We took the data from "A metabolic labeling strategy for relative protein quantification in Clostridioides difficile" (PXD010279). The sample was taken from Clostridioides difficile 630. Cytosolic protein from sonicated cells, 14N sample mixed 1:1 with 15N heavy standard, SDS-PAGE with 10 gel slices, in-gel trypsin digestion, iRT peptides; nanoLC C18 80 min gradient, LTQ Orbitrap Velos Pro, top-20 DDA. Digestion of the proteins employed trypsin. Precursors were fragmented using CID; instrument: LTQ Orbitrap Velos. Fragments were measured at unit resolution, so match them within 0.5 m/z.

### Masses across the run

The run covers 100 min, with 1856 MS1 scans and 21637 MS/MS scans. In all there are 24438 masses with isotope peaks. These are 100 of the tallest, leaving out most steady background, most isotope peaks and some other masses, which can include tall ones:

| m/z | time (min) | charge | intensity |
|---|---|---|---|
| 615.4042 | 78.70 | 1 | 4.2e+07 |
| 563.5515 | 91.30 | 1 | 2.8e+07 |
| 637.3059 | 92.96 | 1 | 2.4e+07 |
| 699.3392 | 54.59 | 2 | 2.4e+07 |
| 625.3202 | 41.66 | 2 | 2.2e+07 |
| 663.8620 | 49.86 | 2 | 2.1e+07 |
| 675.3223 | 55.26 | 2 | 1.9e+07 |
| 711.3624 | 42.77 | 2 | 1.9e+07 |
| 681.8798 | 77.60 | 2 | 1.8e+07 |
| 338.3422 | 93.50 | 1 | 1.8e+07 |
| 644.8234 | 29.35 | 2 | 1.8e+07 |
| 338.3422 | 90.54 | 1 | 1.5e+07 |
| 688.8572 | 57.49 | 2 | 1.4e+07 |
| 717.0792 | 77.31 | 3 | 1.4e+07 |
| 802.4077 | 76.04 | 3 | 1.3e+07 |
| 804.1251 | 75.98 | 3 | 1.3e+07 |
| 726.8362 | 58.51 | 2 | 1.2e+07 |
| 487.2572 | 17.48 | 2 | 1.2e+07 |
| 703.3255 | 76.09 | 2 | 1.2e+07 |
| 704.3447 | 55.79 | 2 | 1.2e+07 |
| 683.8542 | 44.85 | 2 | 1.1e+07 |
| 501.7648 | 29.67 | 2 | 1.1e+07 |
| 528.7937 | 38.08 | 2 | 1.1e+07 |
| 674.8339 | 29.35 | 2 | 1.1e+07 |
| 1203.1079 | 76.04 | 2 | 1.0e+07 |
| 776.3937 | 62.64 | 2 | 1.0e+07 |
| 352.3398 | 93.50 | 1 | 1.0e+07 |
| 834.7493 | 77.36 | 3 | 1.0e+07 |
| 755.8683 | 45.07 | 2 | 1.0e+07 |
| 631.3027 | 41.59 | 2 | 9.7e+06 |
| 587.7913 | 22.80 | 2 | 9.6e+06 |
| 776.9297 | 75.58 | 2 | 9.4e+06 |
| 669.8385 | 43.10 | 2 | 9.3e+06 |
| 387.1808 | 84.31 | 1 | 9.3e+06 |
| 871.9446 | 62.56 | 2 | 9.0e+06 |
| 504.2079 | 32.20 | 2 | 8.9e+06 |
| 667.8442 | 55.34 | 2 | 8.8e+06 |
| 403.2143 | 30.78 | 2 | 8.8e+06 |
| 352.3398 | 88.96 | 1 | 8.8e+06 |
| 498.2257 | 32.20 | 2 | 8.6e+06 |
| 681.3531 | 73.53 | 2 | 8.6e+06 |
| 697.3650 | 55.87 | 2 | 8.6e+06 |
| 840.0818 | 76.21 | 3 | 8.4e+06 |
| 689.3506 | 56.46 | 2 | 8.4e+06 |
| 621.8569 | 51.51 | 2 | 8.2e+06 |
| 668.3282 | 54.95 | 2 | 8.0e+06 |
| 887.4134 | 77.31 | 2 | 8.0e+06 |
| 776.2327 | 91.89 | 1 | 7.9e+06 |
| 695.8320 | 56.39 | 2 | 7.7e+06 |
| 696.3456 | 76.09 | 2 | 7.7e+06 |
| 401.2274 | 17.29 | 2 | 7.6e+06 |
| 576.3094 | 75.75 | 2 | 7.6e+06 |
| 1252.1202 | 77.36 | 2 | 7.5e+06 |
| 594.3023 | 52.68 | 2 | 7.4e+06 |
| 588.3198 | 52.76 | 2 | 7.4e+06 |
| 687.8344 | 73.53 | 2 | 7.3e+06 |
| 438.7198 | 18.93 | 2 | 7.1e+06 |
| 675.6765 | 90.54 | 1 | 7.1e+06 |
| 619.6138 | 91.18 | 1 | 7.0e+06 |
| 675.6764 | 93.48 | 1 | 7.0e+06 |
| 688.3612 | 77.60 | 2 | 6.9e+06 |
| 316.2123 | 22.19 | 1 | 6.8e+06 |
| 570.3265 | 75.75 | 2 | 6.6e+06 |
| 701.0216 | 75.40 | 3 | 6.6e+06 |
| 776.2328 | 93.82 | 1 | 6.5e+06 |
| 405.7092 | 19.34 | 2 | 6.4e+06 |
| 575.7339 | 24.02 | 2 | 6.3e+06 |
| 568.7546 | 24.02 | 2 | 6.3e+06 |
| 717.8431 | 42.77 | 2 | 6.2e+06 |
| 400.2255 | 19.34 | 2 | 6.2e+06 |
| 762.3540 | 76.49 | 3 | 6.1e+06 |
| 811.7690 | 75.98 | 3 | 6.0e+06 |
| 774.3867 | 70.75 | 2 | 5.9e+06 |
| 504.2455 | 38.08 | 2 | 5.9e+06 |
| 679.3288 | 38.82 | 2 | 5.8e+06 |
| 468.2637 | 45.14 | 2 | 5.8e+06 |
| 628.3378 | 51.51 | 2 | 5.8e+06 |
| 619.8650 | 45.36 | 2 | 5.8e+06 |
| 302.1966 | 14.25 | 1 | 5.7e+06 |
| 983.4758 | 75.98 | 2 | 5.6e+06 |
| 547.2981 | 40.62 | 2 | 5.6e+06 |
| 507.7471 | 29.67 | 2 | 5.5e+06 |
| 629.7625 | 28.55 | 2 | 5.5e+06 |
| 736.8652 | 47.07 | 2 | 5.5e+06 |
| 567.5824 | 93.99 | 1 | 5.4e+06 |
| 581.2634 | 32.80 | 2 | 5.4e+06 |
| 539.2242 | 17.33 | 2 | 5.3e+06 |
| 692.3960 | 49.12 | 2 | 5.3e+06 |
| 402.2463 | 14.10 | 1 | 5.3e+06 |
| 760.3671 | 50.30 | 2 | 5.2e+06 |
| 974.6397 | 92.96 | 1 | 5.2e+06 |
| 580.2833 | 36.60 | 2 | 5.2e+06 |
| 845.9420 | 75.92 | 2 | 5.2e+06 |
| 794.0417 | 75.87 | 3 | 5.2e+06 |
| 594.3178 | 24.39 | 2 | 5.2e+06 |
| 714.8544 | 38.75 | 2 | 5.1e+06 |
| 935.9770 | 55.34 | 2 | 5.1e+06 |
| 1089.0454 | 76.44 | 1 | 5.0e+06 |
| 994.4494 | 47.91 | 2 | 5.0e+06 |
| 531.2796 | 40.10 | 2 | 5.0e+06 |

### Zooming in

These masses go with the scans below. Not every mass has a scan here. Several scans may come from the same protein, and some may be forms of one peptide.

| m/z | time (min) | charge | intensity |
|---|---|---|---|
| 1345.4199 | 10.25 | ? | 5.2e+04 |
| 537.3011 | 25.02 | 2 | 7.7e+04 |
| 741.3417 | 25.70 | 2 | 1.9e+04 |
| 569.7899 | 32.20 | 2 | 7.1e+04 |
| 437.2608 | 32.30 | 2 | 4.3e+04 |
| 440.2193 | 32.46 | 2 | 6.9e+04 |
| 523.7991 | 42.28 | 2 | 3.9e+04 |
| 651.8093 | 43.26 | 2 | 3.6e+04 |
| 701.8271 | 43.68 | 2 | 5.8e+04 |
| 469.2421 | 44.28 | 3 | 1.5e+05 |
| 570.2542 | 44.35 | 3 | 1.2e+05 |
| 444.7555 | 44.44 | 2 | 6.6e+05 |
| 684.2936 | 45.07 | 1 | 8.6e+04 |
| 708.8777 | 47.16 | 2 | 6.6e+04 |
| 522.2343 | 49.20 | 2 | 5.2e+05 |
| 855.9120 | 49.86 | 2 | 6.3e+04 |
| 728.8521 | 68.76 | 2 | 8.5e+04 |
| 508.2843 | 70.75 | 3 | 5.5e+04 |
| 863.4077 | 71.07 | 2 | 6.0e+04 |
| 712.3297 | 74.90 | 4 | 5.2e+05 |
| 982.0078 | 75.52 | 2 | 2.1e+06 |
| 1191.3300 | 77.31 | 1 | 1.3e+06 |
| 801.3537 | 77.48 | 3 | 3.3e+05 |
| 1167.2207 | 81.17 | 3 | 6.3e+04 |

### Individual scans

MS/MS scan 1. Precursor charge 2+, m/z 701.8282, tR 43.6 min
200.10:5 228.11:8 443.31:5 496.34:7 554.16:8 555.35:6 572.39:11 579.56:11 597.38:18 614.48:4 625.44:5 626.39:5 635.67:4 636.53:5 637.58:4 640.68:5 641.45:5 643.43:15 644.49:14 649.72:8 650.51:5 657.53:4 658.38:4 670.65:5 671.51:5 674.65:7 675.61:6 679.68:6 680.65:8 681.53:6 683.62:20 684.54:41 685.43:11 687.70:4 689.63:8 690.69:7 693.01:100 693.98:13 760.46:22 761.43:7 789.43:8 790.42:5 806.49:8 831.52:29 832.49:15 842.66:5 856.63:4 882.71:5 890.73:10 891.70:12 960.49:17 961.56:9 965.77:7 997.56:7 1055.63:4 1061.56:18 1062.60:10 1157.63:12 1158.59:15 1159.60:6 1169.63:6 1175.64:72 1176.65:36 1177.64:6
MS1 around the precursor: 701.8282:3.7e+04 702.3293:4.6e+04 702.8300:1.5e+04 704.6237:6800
What each peak is:
- y4, 496.34
- y5, 597.38
- y6, 760.46
- y7, 831.52
- y8, 960.49
- y9, 1061.56
- y10, 1175.64
- b2, 228.11
- b4, 443.31
- b5, 572.39
- b6, 643.43
- b7, 806.49
- b10, 1169.63
- y10-H2O, 1157.63
- y10-NH3, 1158.59
- y10-H2O 2+, 579.56
- b6-H2O, 625.44
- b7-NH3, 789.43
- precursor-H2O 2+, 693.01
- y6 M+1, 761.43
- b7-NH3 M+1, 790.42
- y7 M+1, 832.49
- y8 M+1, 961.56
- y9 M+1, 1062.60
- y10-NH3 M+1, 1159.60
- y10 M+1, 1176.65
Candidates, best first:
  NINTEAYTFDSK: 0.99
Source protein: DNA topoisomerase (CD630_24040, Q181Z2)

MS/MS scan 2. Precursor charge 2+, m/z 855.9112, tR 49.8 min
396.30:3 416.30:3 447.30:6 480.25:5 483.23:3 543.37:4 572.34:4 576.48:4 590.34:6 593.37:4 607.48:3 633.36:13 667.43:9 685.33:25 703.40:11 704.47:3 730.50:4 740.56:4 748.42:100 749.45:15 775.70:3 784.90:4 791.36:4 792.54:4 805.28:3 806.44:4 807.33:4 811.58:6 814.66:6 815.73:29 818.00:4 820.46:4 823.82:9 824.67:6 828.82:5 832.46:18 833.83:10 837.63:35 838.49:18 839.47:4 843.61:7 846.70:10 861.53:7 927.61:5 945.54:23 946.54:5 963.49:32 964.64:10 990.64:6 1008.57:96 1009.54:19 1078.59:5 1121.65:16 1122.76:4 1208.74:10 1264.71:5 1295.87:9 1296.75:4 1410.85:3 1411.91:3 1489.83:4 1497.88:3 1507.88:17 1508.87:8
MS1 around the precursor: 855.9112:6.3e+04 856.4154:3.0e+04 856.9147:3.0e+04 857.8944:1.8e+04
What each peak is:
- y5, 447.30
- y6, 576.48
- y7, 633.36
- y8, 748.42
- y9, 861.53
- y10, 1008.57
- y11, 1121.65
- y12, 1208.74
- y13, 1295.87
- y14, 1410.85
- y15, 1497.88
- y16 2+, 784.90
- y17 2+, 820.46
- b5, 416.30
- b7, 590.34
- b8, 703.40
- b10, 963.49
- b11, 1078.59
- b13, 1264.71
- b16, 1507.88
- y8-H2O, 730.50
- y9-H2O, 843.61
- y10-H2O, 990.64
- b7-H2O, 572.34
- b8-H2O, 685.33
- b9-H2O, 832.46
- b10-H2O, 945.54
- b16-H2O, 1489.83
- b8 M+1, 704.47
- b10-H2O M+1, 946.54
- b10 M+1, 964.64
- y10 M+1, 1009.54
- y11 M+1, 1122.76
- y13 M+1, 1296.75
- y14 M+1, 1411.91
- b16 M+1, 1508.87
Candidates, best first:
  AAASDSSIFIN[Deamidated]GESGVGK: 0.99
Source protein: Transcriptional regulator, sigma-54-dependent (CD630_04020, Q188I7)

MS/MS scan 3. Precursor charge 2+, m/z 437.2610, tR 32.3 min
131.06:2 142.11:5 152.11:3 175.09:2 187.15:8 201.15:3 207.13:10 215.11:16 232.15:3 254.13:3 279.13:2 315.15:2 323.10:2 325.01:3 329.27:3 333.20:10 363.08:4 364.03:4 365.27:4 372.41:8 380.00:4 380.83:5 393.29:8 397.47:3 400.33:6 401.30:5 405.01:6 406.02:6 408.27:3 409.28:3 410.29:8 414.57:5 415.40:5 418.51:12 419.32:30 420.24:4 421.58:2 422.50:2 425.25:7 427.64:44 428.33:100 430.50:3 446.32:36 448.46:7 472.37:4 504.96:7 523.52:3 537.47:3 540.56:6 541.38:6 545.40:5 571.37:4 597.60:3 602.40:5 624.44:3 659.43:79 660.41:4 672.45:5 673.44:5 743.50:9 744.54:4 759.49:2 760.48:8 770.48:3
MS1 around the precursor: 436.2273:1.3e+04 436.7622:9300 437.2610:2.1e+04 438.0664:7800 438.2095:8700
What each peak is:
- y1, 175.09
- y2, 232.15
- y3, 333.20
- y4, 446.32
- y5, 545.40
- y6, 602.40
- y7, 659.43
- y8, 760.48
- b4, 329.27
- b6, 541.38
- y8-NH3, 743.50
- b3-H2O, 254.13
- b5-H2O, 410.29
- b7-H2O, 624.44
- a2, 187.15
- a5, 400.33
- b2 or y2-NH3, 215.11
- y7 M+1, 660.41
- y8-NH3 M+1, 744.54
Candidates, best first:
  LTGGVLTGR: 0.99
Source protein: Transcriptional regulator, sigma-54-dependent (CD630_04020, Q188I7)

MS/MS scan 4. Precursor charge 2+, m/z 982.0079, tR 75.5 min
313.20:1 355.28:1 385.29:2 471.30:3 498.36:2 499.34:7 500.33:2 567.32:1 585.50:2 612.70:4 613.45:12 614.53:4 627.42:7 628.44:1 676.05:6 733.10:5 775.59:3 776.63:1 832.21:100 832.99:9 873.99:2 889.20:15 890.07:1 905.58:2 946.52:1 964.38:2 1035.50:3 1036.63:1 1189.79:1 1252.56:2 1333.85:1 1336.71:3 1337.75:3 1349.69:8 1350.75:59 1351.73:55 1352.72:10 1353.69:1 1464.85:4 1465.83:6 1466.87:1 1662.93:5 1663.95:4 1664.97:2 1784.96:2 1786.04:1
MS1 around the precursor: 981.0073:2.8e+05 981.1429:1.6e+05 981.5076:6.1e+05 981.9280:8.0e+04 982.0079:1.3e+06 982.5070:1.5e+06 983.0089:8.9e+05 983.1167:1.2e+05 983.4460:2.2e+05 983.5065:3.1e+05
What each peak is: -
Candidates, best first: no confident match

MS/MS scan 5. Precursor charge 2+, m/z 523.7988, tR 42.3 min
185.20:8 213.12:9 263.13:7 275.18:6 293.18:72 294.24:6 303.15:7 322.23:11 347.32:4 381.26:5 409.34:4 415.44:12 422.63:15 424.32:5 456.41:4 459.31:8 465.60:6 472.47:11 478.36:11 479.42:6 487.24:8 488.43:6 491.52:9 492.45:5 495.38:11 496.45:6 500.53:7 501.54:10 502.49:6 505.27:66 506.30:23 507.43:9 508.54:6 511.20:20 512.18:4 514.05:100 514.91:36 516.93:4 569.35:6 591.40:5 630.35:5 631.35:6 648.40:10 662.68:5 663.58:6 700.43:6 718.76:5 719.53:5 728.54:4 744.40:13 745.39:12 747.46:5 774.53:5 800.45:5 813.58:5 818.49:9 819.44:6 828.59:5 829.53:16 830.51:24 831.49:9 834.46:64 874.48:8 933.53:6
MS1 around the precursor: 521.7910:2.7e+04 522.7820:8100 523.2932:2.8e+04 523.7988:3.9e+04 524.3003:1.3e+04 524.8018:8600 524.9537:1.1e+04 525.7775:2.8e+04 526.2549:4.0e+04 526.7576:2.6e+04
What each peak is:
- y3, 347.32
- y4, 478.36
- y5, 591.40
- y6, 719.53
- y7, 834.46
- y8, 933.53
- b2, 213.12
- b4, 456.41
- b5, 569.35
- b6, 700.43
- b7, 813.58
- a2, 185.20
Candidates, best first:
  IVDQIMISK: 0.99
Source protein: Transcriptional regulator, sigma-54-dependent (CD630_04020, Q188I7)

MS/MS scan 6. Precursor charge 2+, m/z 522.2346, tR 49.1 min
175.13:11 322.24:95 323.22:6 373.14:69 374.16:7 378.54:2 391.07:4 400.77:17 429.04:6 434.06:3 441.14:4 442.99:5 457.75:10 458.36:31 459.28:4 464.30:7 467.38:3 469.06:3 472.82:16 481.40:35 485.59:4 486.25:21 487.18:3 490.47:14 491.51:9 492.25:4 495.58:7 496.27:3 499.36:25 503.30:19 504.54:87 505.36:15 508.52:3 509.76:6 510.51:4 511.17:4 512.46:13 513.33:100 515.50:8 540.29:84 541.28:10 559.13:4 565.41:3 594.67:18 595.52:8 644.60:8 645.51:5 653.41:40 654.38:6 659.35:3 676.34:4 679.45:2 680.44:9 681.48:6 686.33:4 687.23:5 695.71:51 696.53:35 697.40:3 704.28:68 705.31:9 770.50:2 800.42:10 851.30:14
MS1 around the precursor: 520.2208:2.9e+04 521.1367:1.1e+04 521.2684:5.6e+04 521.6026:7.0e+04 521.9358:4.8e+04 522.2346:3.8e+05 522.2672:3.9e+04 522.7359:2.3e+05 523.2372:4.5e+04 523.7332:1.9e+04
What each peak is: -
Candidates, best first: no reliable match

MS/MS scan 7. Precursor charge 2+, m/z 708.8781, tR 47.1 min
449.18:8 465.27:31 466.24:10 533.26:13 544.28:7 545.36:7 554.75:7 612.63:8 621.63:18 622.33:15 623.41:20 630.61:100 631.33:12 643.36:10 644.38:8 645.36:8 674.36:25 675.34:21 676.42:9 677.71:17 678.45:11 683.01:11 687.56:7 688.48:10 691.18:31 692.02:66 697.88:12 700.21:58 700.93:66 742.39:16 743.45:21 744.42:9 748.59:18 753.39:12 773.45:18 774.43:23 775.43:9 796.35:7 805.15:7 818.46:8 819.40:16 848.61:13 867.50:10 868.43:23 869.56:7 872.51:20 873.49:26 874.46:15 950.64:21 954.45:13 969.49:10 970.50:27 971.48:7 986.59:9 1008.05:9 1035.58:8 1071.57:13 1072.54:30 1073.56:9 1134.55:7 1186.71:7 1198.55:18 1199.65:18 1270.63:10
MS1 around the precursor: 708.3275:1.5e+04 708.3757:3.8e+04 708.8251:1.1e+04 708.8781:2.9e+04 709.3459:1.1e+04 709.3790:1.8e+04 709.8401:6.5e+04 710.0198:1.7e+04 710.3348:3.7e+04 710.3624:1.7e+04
What each peak is: -
Candidates, best first: none found

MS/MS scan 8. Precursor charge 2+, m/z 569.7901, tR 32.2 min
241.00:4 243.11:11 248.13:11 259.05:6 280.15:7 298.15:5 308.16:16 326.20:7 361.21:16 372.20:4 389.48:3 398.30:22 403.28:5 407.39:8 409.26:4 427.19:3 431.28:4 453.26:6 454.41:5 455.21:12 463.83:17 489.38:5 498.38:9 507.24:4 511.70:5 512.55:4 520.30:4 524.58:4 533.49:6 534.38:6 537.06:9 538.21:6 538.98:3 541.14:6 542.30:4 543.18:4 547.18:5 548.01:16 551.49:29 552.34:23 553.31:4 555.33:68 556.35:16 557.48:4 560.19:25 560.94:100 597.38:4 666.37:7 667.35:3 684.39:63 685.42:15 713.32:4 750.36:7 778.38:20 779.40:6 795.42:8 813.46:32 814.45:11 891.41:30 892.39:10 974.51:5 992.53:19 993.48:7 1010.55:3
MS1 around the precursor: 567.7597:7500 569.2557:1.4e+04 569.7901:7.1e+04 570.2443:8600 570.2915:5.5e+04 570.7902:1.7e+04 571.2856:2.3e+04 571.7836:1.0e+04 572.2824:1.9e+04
What each peak is:
- y2, 248.13
- y3, 361.21
- y4, 498.38
- y5, 555.33
- y6, 684.39
- y7, 813.46
- y8 2+, 463.83
- b3, 326.20
- b4, 455.21
- b7, 778.38
- b8, 891.41
- b9, 992.53
- y6-H2O, 666.37
- y7-H2O, 795.42
- y7-H2O 2+, 398.30
- y9-NH3, 1010.55
- b3-H2O, 308.16
- b9-H2O, 974.51
- a3, 298.15
- a4, 427.19
- a7, 750.36
- precursor-H2O 2+, 560.94
- y5 M+1, 556.35
- y6 M+1, 685.42
- b7 M+1, 779.40
- y7 M+1, 814.45
- b8 M+1, 892.39
- b9 M+1, 993.48
Candidates, best first:
  [Gln->pyro-Glu]-QTIEEGHLTK: 0.99
Source protein: ATP-dependent RNA helicase CshA (CD630_07610, Q189V7)

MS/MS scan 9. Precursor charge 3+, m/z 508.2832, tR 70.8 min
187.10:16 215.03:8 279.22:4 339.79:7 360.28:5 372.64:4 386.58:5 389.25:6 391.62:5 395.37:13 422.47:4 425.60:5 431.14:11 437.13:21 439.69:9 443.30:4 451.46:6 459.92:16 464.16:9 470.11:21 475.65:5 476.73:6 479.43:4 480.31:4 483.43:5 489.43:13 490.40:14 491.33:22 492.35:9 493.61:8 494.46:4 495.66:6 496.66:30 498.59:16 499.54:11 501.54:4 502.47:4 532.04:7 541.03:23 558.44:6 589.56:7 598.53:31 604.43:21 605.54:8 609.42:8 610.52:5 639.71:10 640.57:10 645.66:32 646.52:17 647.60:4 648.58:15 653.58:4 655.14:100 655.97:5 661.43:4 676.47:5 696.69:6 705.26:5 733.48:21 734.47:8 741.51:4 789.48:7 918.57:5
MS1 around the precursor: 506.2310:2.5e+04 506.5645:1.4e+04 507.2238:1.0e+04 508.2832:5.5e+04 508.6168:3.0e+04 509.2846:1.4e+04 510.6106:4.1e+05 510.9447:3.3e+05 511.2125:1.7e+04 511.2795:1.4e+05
What each peak is:
- y5, 558.44
- y6, 645.66
- y9 2+, 476.73
- y10 2+, 541.03
- y11 2+, 598.53
- y12 2+, 655.14
- y12 3+, 437.13
- y13 3+, 470.11
- b2, 215.03
- b4, 443.30
- b7, 741.51
- a2, 187.10
- y6 M+1, 646.52
Candidates, best first:
  DVLDKGIHSGNIVR: 0.99
Source protein: Alanine--tRNA ligase (alaS, Q18BE7)

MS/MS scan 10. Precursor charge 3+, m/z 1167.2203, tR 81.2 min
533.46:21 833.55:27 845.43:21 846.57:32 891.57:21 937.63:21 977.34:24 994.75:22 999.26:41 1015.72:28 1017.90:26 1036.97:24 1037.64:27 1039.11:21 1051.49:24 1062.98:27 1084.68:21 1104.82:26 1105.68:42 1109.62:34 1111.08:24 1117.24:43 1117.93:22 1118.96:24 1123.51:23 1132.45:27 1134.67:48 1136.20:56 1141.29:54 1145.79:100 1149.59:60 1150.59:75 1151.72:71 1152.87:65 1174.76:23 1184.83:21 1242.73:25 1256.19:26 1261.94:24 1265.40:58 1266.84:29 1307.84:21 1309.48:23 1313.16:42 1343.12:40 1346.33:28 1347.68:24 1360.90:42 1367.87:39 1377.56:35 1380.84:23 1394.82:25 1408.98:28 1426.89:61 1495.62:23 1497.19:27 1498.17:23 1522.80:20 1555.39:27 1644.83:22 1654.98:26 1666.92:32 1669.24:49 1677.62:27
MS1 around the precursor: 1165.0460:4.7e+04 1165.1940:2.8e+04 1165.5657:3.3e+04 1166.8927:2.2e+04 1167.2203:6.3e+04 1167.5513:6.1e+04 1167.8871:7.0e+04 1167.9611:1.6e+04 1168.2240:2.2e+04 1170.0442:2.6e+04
What each peak is: -
Candidates, best first: unassigned

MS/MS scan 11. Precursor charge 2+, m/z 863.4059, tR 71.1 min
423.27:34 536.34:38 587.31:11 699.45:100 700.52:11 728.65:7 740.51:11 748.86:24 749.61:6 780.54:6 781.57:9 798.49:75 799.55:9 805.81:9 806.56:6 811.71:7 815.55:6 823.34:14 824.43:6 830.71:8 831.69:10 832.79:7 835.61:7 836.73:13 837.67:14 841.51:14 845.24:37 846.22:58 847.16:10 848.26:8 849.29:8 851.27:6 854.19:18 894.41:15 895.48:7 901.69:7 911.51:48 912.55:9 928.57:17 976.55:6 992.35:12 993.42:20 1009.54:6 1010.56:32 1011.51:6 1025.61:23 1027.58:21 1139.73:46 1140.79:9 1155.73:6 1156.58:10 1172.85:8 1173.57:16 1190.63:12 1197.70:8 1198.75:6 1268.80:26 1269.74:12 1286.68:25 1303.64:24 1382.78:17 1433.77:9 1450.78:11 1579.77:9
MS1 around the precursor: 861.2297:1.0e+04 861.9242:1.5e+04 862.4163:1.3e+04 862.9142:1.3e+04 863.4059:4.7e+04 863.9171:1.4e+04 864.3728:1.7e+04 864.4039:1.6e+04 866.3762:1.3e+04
What each peak is:
- y3, 423.27
- y4, 536.34
- y5, 699.45
- y6, 798.49
- y7, 911.51
- y8, 1025.61
- y9, 1139.73
- y10, 1268.80
- y11, 1382.78
- y12 2+, 748.86
- b5, 587.31
- b7, 815.55
- b8, 928.57
- b9, 1027.58
- b10, 1190.63
- b11, 1303.64
- b12, 1450.78
- b13, 1579.77
- y6-H2O, 780.54
- y6-NH3, 781.57
- b9-H2O, 1009.54
- b9-NH3, 1010.56
- b10-NH3, 1173.57
- b11-NH3, 1286.68
- b12-NH3, 1433.77
- y5 M+1, 700.52
- y6 M+1, 799.55
- y7 M+1, 912.55
- b9-NH3 M+1, 1011.51
- y9 M+1, 1140.79
- y10 M+1, 1269.74
Candidates, best first:
  DNNNENNIVYLFEK: 0.99
Source protein: Transcriptional regulator, sigma-54-dependent (CD630_04020, Q188I7)

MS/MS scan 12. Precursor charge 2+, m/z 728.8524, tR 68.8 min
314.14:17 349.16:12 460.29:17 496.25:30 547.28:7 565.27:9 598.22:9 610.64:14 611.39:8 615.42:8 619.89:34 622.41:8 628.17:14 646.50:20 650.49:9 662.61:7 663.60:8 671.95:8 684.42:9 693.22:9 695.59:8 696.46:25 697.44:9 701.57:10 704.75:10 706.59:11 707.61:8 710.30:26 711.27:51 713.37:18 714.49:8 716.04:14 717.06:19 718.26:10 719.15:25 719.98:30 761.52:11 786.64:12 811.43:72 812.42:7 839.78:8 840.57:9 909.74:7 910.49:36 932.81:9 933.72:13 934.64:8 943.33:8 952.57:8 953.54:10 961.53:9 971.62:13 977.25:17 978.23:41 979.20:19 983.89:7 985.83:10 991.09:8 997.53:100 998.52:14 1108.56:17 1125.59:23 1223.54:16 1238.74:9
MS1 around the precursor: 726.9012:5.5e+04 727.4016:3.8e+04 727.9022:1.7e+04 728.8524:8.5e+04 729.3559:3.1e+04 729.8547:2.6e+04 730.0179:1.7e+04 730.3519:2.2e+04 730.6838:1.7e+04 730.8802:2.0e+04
What each peak is:
- y3, 349.16
- y4, 496.25
- y6, 696.46
- y7, 811.43
- y8, 910.49
- y9, 997.53
- y10, 1125.59
- y11, 1238.74
- y11 2+, 619.89
- y12 2+, 663.60
- b4, 460.29
- b5, 547.28
- b6, 646.50
- b7, 761.52
- b9, 961.53
- b10, 1108.56
- b11, 1223.54
- b3-H2O, 314.14
- precursor-H2O 2+, 719.98
- y6 M+1, 697.44
- y7 M+1, 812.42
- y9 M+1, 998.52
Candidates, best first:
  MSLQSVDSIFDSK: 0.99
Source protein: Alanine--tRNA ligase (alaS, Q18BE7)

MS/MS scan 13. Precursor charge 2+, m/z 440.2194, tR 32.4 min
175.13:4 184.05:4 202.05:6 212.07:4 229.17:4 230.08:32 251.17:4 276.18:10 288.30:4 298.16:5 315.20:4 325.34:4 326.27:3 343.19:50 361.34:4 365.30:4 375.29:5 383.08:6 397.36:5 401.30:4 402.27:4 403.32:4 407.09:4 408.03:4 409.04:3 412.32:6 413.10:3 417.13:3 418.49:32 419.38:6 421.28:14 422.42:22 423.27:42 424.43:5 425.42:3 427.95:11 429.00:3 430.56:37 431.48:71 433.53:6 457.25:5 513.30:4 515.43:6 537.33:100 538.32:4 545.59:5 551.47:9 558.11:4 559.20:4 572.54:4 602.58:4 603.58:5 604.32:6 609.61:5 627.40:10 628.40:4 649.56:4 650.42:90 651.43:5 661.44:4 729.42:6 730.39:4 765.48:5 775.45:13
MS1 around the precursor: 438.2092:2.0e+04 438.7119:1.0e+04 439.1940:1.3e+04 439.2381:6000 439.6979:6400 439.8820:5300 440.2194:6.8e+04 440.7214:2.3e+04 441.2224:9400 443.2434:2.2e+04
What each peak is:
- y1, 175.13
- y2, 276.18
- y3, 423.27
- y4, 537.33
- y5, 650.42
- y6, 765.48
- b2, 230.08
- b3, 343.19
- b4, 457.25
- b5, 604.32
- b2-H2O, 212.07
- a2, 202.05
- a3, 315.20
- precursor-H2O 2+, 431.48
- y3 M+1, 424.43
- y4 M+1, 538.32
- y5 M+1, 651.43
Candidates, best first:
  NDINFTR: 0.99
Source protein: UvrABC system protein B (uvrB, Q180R0)

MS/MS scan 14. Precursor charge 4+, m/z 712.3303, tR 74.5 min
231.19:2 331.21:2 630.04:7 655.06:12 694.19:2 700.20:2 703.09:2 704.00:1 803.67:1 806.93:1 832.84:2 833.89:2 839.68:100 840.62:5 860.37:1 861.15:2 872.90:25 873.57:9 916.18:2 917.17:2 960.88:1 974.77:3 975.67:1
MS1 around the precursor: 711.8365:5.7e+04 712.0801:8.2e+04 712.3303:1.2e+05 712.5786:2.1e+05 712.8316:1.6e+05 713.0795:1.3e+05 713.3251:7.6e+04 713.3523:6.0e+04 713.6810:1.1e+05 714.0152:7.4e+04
What each peak is: -
Candidates, best first: no peptide assigned

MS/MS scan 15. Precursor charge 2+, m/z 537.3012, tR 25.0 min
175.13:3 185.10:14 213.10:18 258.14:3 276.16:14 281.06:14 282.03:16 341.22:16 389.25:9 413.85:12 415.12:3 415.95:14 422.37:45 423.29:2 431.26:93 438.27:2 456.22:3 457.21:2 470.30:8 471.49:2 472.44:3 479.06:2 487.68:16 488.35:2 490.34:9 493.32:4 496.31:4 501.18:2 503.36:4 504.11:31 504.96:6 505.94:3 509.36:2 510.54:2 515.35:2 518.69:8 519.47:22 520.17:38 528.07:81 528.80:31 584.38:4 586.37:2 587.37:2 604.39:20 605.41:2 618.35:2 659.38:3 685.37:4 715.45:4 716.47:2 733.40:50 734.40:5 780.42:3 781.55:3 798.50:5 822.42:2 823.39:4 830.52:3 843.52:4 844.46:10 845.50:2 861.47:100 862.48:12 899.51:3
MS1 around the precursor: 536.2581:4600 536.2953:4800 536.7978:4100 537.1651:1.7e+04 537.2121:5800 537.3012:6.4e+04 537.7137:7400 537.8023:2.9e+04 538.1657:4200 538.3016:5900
What each peak is:
- y1, 175.13
- y2, 276.16
- y3, 389.25
- y4, 490.34
- y5, 604.39
- y6, 733.40
- y7, 861.47
- y7 2+, 431.26
- y8 2+, 487.68
- b2, 213.10
- b3, 341.22
- b4, 470.30
- b5, 584.38
- b6, 685.37
- b7, 798.50
- b8, 899.51
- y2-H2O, 258.14
- y5-H2O, 586.37
- y5-NH3, 587.37
- y6-H2O, 715.45
- y7-H2O, 843.52
- y7-NH3, 844.46
- y7-H2O 2+, 422.37
- b7-H2O, 780.42
- a2, 185.10
- precursor-H2O 2+, 528.07
- b4 M+1, 471.49
- y5 M+1, 605.41
- y6 M+1, 734.40
- y7-NH3 M+1, 845.50
- y7 M+1, 862.48
Candidates, best first:
  VIQENTITR: 0.99
Source protein: Transcriptional regulator, sigma-54-dependent (CD630_04020, Q188I7)

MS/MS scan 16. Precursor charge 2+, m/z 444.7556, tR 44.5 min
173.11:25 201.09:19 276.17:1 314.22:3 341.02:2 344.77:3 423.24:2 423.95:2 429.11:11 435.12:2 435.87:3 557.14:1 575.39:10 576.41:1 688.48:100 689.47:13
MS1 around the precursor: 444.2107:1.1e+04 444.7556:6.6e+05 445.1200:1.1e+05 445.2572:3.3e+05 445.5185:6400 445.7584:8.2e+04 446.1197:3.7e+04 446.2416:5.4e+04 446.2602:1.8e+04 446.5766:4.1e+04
What each peak is:
- y2, 276.17
- y5, 575.39
- y6, 688.48
- y6 2+, 344.77
- b2, 201.09
- b3, 314.22
- a2, 173.11
- precursor-H2O 2+, 435.87
- y5 M+1, 576.41
- y6 M+1, 689.47
Candidates, best first:
  SILEAVEK: 0.90
Source protein: Alanine--tRNA ligase (alaS, Q18BE7)

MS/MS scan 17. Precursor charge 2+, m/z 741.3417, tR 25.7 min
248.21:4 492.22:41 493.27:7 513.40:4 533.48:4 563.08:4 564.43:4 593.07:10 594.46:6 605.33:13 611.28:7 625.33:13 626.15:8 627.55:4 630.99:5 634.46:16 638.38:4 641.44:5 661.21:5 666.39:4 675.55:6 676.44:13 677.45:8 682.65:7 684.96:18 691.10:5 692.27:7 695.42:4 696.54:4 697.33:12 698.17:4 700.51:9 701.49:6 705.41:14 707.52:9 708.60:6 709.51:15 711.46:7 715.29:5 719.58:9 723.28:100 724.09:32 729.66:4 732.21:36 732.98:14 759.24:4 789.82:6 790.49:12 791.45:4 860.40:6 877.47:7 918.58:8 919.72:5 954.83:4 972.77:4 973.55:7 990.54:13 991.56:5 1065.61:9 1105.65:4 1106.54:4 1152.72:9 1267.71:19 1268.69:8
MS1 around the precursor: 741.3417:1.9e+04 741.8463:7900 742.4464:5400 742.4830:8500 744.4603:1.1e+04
What each peak is:
- y2, 248.21
- y4, 492.22
- y5, 605.33
- y6, 676.44
- y7, 790.49
- y8, 918.58
- y9, 1065.61
- y9 2+, 533.48
- y10, 1152.72
- y11, 1267.71
- y11 2+, 634.46
- y12 2+, 684.96
- b5, 564.43
- b6, 692.27
- b8, 877.47
- b9, 990.54
- b10, 1105.65
- y11-H2O 2+, 625.33
- b8-NH3, 860.40
- b9-NH3, 973.55
- precursor-H2O 2+, 732.21
- y4 M+1, 493.27
- y7 M+1, 791.45
- y8 M+1, 919.72
- b9 M+1, 991.56
- y11 M+1, 1268.69
Candidates, best first:
  ITDSM[Oxidation]QNAIDETK: 0.99
Source protein: UvrABC system protein B (uvrB, Q180R0)

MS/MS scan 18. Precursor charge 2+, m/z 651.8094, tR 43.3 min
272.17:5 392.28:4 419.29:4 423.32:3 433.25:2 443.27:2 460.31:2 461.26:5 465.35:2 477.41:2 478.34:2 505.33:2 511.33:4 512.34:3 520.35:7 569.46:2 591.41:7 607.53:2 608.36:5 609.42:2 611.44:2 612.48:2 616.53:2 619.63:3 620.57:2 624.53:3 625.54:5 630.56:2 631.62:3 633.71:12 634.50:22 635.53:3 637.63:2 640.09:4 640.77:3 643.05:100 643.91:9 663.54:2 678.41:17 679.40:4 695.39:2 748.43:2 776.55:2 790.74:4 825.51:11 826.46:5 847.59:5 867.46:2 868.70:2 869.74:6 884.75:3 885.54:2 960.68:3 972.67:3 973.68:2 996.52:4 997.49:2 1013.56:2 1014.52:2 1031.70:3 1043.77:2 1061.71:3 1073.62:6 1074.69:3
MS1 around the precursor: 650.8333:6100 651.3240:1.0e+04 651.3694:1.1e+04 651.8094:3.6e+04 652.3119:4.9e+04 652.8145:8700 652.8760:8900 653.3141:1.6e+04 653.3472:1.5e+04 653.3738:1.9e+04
What each peak is:
- y2, 272.17
- y3, 419.29
- y4, 520.35
- y5, 591.41
- y6, 678.41
- y7, 825.51
- y8, 972.67
- y9, 1073.62
- b5, 625.54
- b9, 1031.70
- b4-NH3, 461.26
- b5-NH3, 608.36
- precursor-H2O 2+, 643.05
- b5-NH3 M+1, 609.42
- y6 M+1, 679.40
- y7 M+1, 826.46
- y9 M+1, 1074.69
Candidates, best first:
  QTTFFSATM[Oxidation]PR: 0.99
Source protein: ATP-dependent RNA helicase CshA (CD630_07610, Q189V7)

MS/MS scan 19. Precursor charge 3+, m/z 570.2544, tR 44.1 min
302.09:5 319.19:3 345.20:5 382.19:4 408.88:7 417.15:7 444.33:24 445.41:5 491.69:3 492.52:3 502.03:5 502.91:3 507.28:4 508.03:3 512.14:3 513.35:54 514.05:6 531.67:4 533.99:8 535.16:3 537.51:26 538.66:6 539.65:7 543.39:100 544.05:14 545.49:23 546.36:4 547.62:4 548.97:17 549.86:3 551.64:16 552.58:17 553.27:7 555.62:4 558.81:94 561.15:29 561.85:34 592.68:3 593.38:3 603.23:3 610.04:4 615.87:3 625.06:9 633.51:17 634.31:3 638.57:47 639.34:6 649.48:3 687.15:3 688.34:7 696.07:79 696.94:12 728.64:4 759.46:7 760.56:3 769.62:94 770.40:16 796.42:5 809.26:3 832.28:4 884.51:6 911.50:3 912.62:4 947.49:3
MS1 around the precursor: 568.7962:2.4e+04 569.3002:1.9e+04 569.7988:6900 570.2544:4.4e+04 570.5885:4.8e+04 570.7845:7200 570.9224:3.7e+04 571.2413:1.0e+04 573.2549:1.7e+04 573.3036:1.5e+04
What each peak is:
- y4, 444.33
- y6, 688.34
- y7 2+, 408.88
- y9 2+, 545.49
- y11 2+, 638.57
- y12 2+, 696.07
- y13 2+, 769.62
- y13 3+, 513.35
- y14 3+, 551.64
- b3, 319.19
- b11 2+, 633.51
- y4 M+1, 445.41
Candidates, best first:
  GNM[Oxidation]DGESWKEDPLSK: 0.99
Source protein: Alanine--tRNA ligase (alaS, Q18BE7)

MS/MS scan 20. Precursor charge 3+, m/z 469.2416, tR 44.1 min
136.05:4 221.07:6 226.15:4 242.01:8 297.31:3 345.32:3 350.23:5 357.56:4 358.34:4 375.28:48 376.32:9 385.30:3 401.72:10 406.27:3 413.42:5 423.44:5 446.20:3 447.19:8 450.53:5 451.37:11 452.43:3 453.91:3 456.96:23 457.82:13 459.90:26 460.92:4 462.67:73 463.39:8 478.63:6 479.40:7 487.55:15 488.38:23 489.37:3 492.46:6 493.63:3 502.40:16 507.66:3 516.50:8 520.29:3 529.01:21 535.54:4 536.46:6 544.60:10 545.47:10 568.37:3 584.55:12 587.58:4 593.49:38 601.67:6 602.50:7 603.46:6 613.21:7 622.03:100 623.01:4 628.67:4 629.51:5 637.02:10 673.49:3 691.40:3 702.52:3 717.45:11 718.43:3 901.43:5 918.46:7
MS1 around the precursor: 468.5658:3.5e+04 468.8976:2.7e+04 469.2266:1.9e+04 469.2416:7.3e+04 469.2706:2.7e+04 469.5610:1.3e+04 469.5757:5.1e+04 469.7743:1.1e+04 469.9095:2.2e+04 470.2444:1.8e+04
What each peak is:
- y3, 375.28
- y4, 488.38
- y6, 717.45
- y7 2+, 423.44
- y9 2+, 529.01
- y10 2+, 593.49
- y11 2+, 622.03
- b2, 221.07
- b3, 350.23
- b6 2+, 345.32
- b8, 918.46
- b8 2+, 459.90
- b9 2+, 516.50
- y10-H2O 2+, 584.55
- b4-H2O, 446.20
- b4-NH3, 447.19
- y3 M+1, 376.32
- y4 M+1, 489.37
- y6 M+1, 718.43
Candidates, best first:
  YGENPKNDISIR: 0.99
Source protein: Alanine--tRNA ligase (alaS, Q18BE7)

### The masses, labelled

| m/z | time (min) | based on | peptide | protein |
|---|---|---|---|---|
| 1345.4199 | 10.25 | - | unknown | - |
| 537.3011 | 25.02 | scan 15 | VIQENTITR | Transcriptional regulator, sigma-54-dependent (Q188I7) |
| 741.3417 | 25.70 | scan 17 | ITDSM[Oxidation]QNAIDETK | uvrB |
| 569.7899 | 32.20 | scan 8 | [Gln->pyro-Glu]-QTIEEGHLTK | ATP-dependent RNA helicase CshA (Q189V7) |
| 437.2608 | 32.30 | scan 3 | LTGGVLTGR | Transcriptional regulator, sigma-54-dependent (Q188I7) |
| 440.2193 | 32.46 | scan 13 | NDINFTR | uvrB |
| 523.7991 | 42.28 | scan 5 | IVDQIMISK | Transcriptional regulator, sigma-54-dependent (Q188I7) |
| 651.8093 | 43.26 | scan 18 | QTTFFSATM[Oxidation]PR | ATP-dependent RNA helicase CshA (Q189V7) |
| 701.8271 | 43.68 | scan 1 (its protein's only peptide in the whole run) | NINTEAYTFDSK | DNA topoisomerase (Q181Z2) (rests on one peptide) |
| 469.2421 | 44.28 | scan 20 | YGENPKNDISIR | alaS |
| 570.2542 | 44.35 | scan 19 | GNM[Oxidation]DGESWKEDPLSK | alaS |
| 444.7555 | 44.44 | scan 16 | SILEAVEK | alaS |
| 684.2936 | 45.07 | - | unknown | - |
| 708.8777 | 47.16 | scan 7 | unknown | - |
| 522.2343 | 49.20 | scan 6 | unknown | - |
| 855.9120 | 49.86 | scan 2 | AAASDSSIFIN[Deamidated]GESGVGK | Transcriptional regulator, sigma-54-dependent (Q188I7) |
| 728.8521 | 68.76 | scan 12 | MSLQSVDSIFDSK | alaS |
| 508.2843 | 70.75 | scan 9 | DVLDKGIHSGNIVR | alaS |
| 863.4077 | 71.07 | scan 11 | DNNNENNIVYLFEK | Transcriptional regulator, sigma-54-dependent (Q188I7) |
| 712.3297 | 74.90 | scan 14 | unknown | - |
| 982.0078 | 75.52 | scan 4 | unknown | - |
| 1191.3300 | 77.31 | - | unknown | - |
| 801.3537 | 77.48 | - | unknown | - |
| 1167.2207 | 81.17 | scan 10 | unknown | - |

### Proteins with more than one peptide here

- Scans 2, 3, 5, 11 and 15: 5 peptides of Transcriptional regulator, sigma-54-dependent (CD630_04020, Q188I7). These scans cover residues 83-96, 197-205, 245-262, 344-352 and 502-510 of its 543 residues.
- Scans 8 and 18: 2 peptides of ATP-dependent RNA helicase CshA (CD630_07610, Q189V7). These scans cover residues 180-190 and 391-400 of its 537 residues.
- Scans 9, 12, 16, 19 and 20: 5 peptides of Alanine--tRNA ligase (alaS, Q18BE7). These scans cover residues 250-257, 263-274, 436-450, 755-767 and 823-836 of its 879 residues.
- Scans 13 and 17: 2 peptides of UvrABC system protein B (uvrB, Q180R0). These scans cover residues 182-188 and 554-566 of its 656 residues.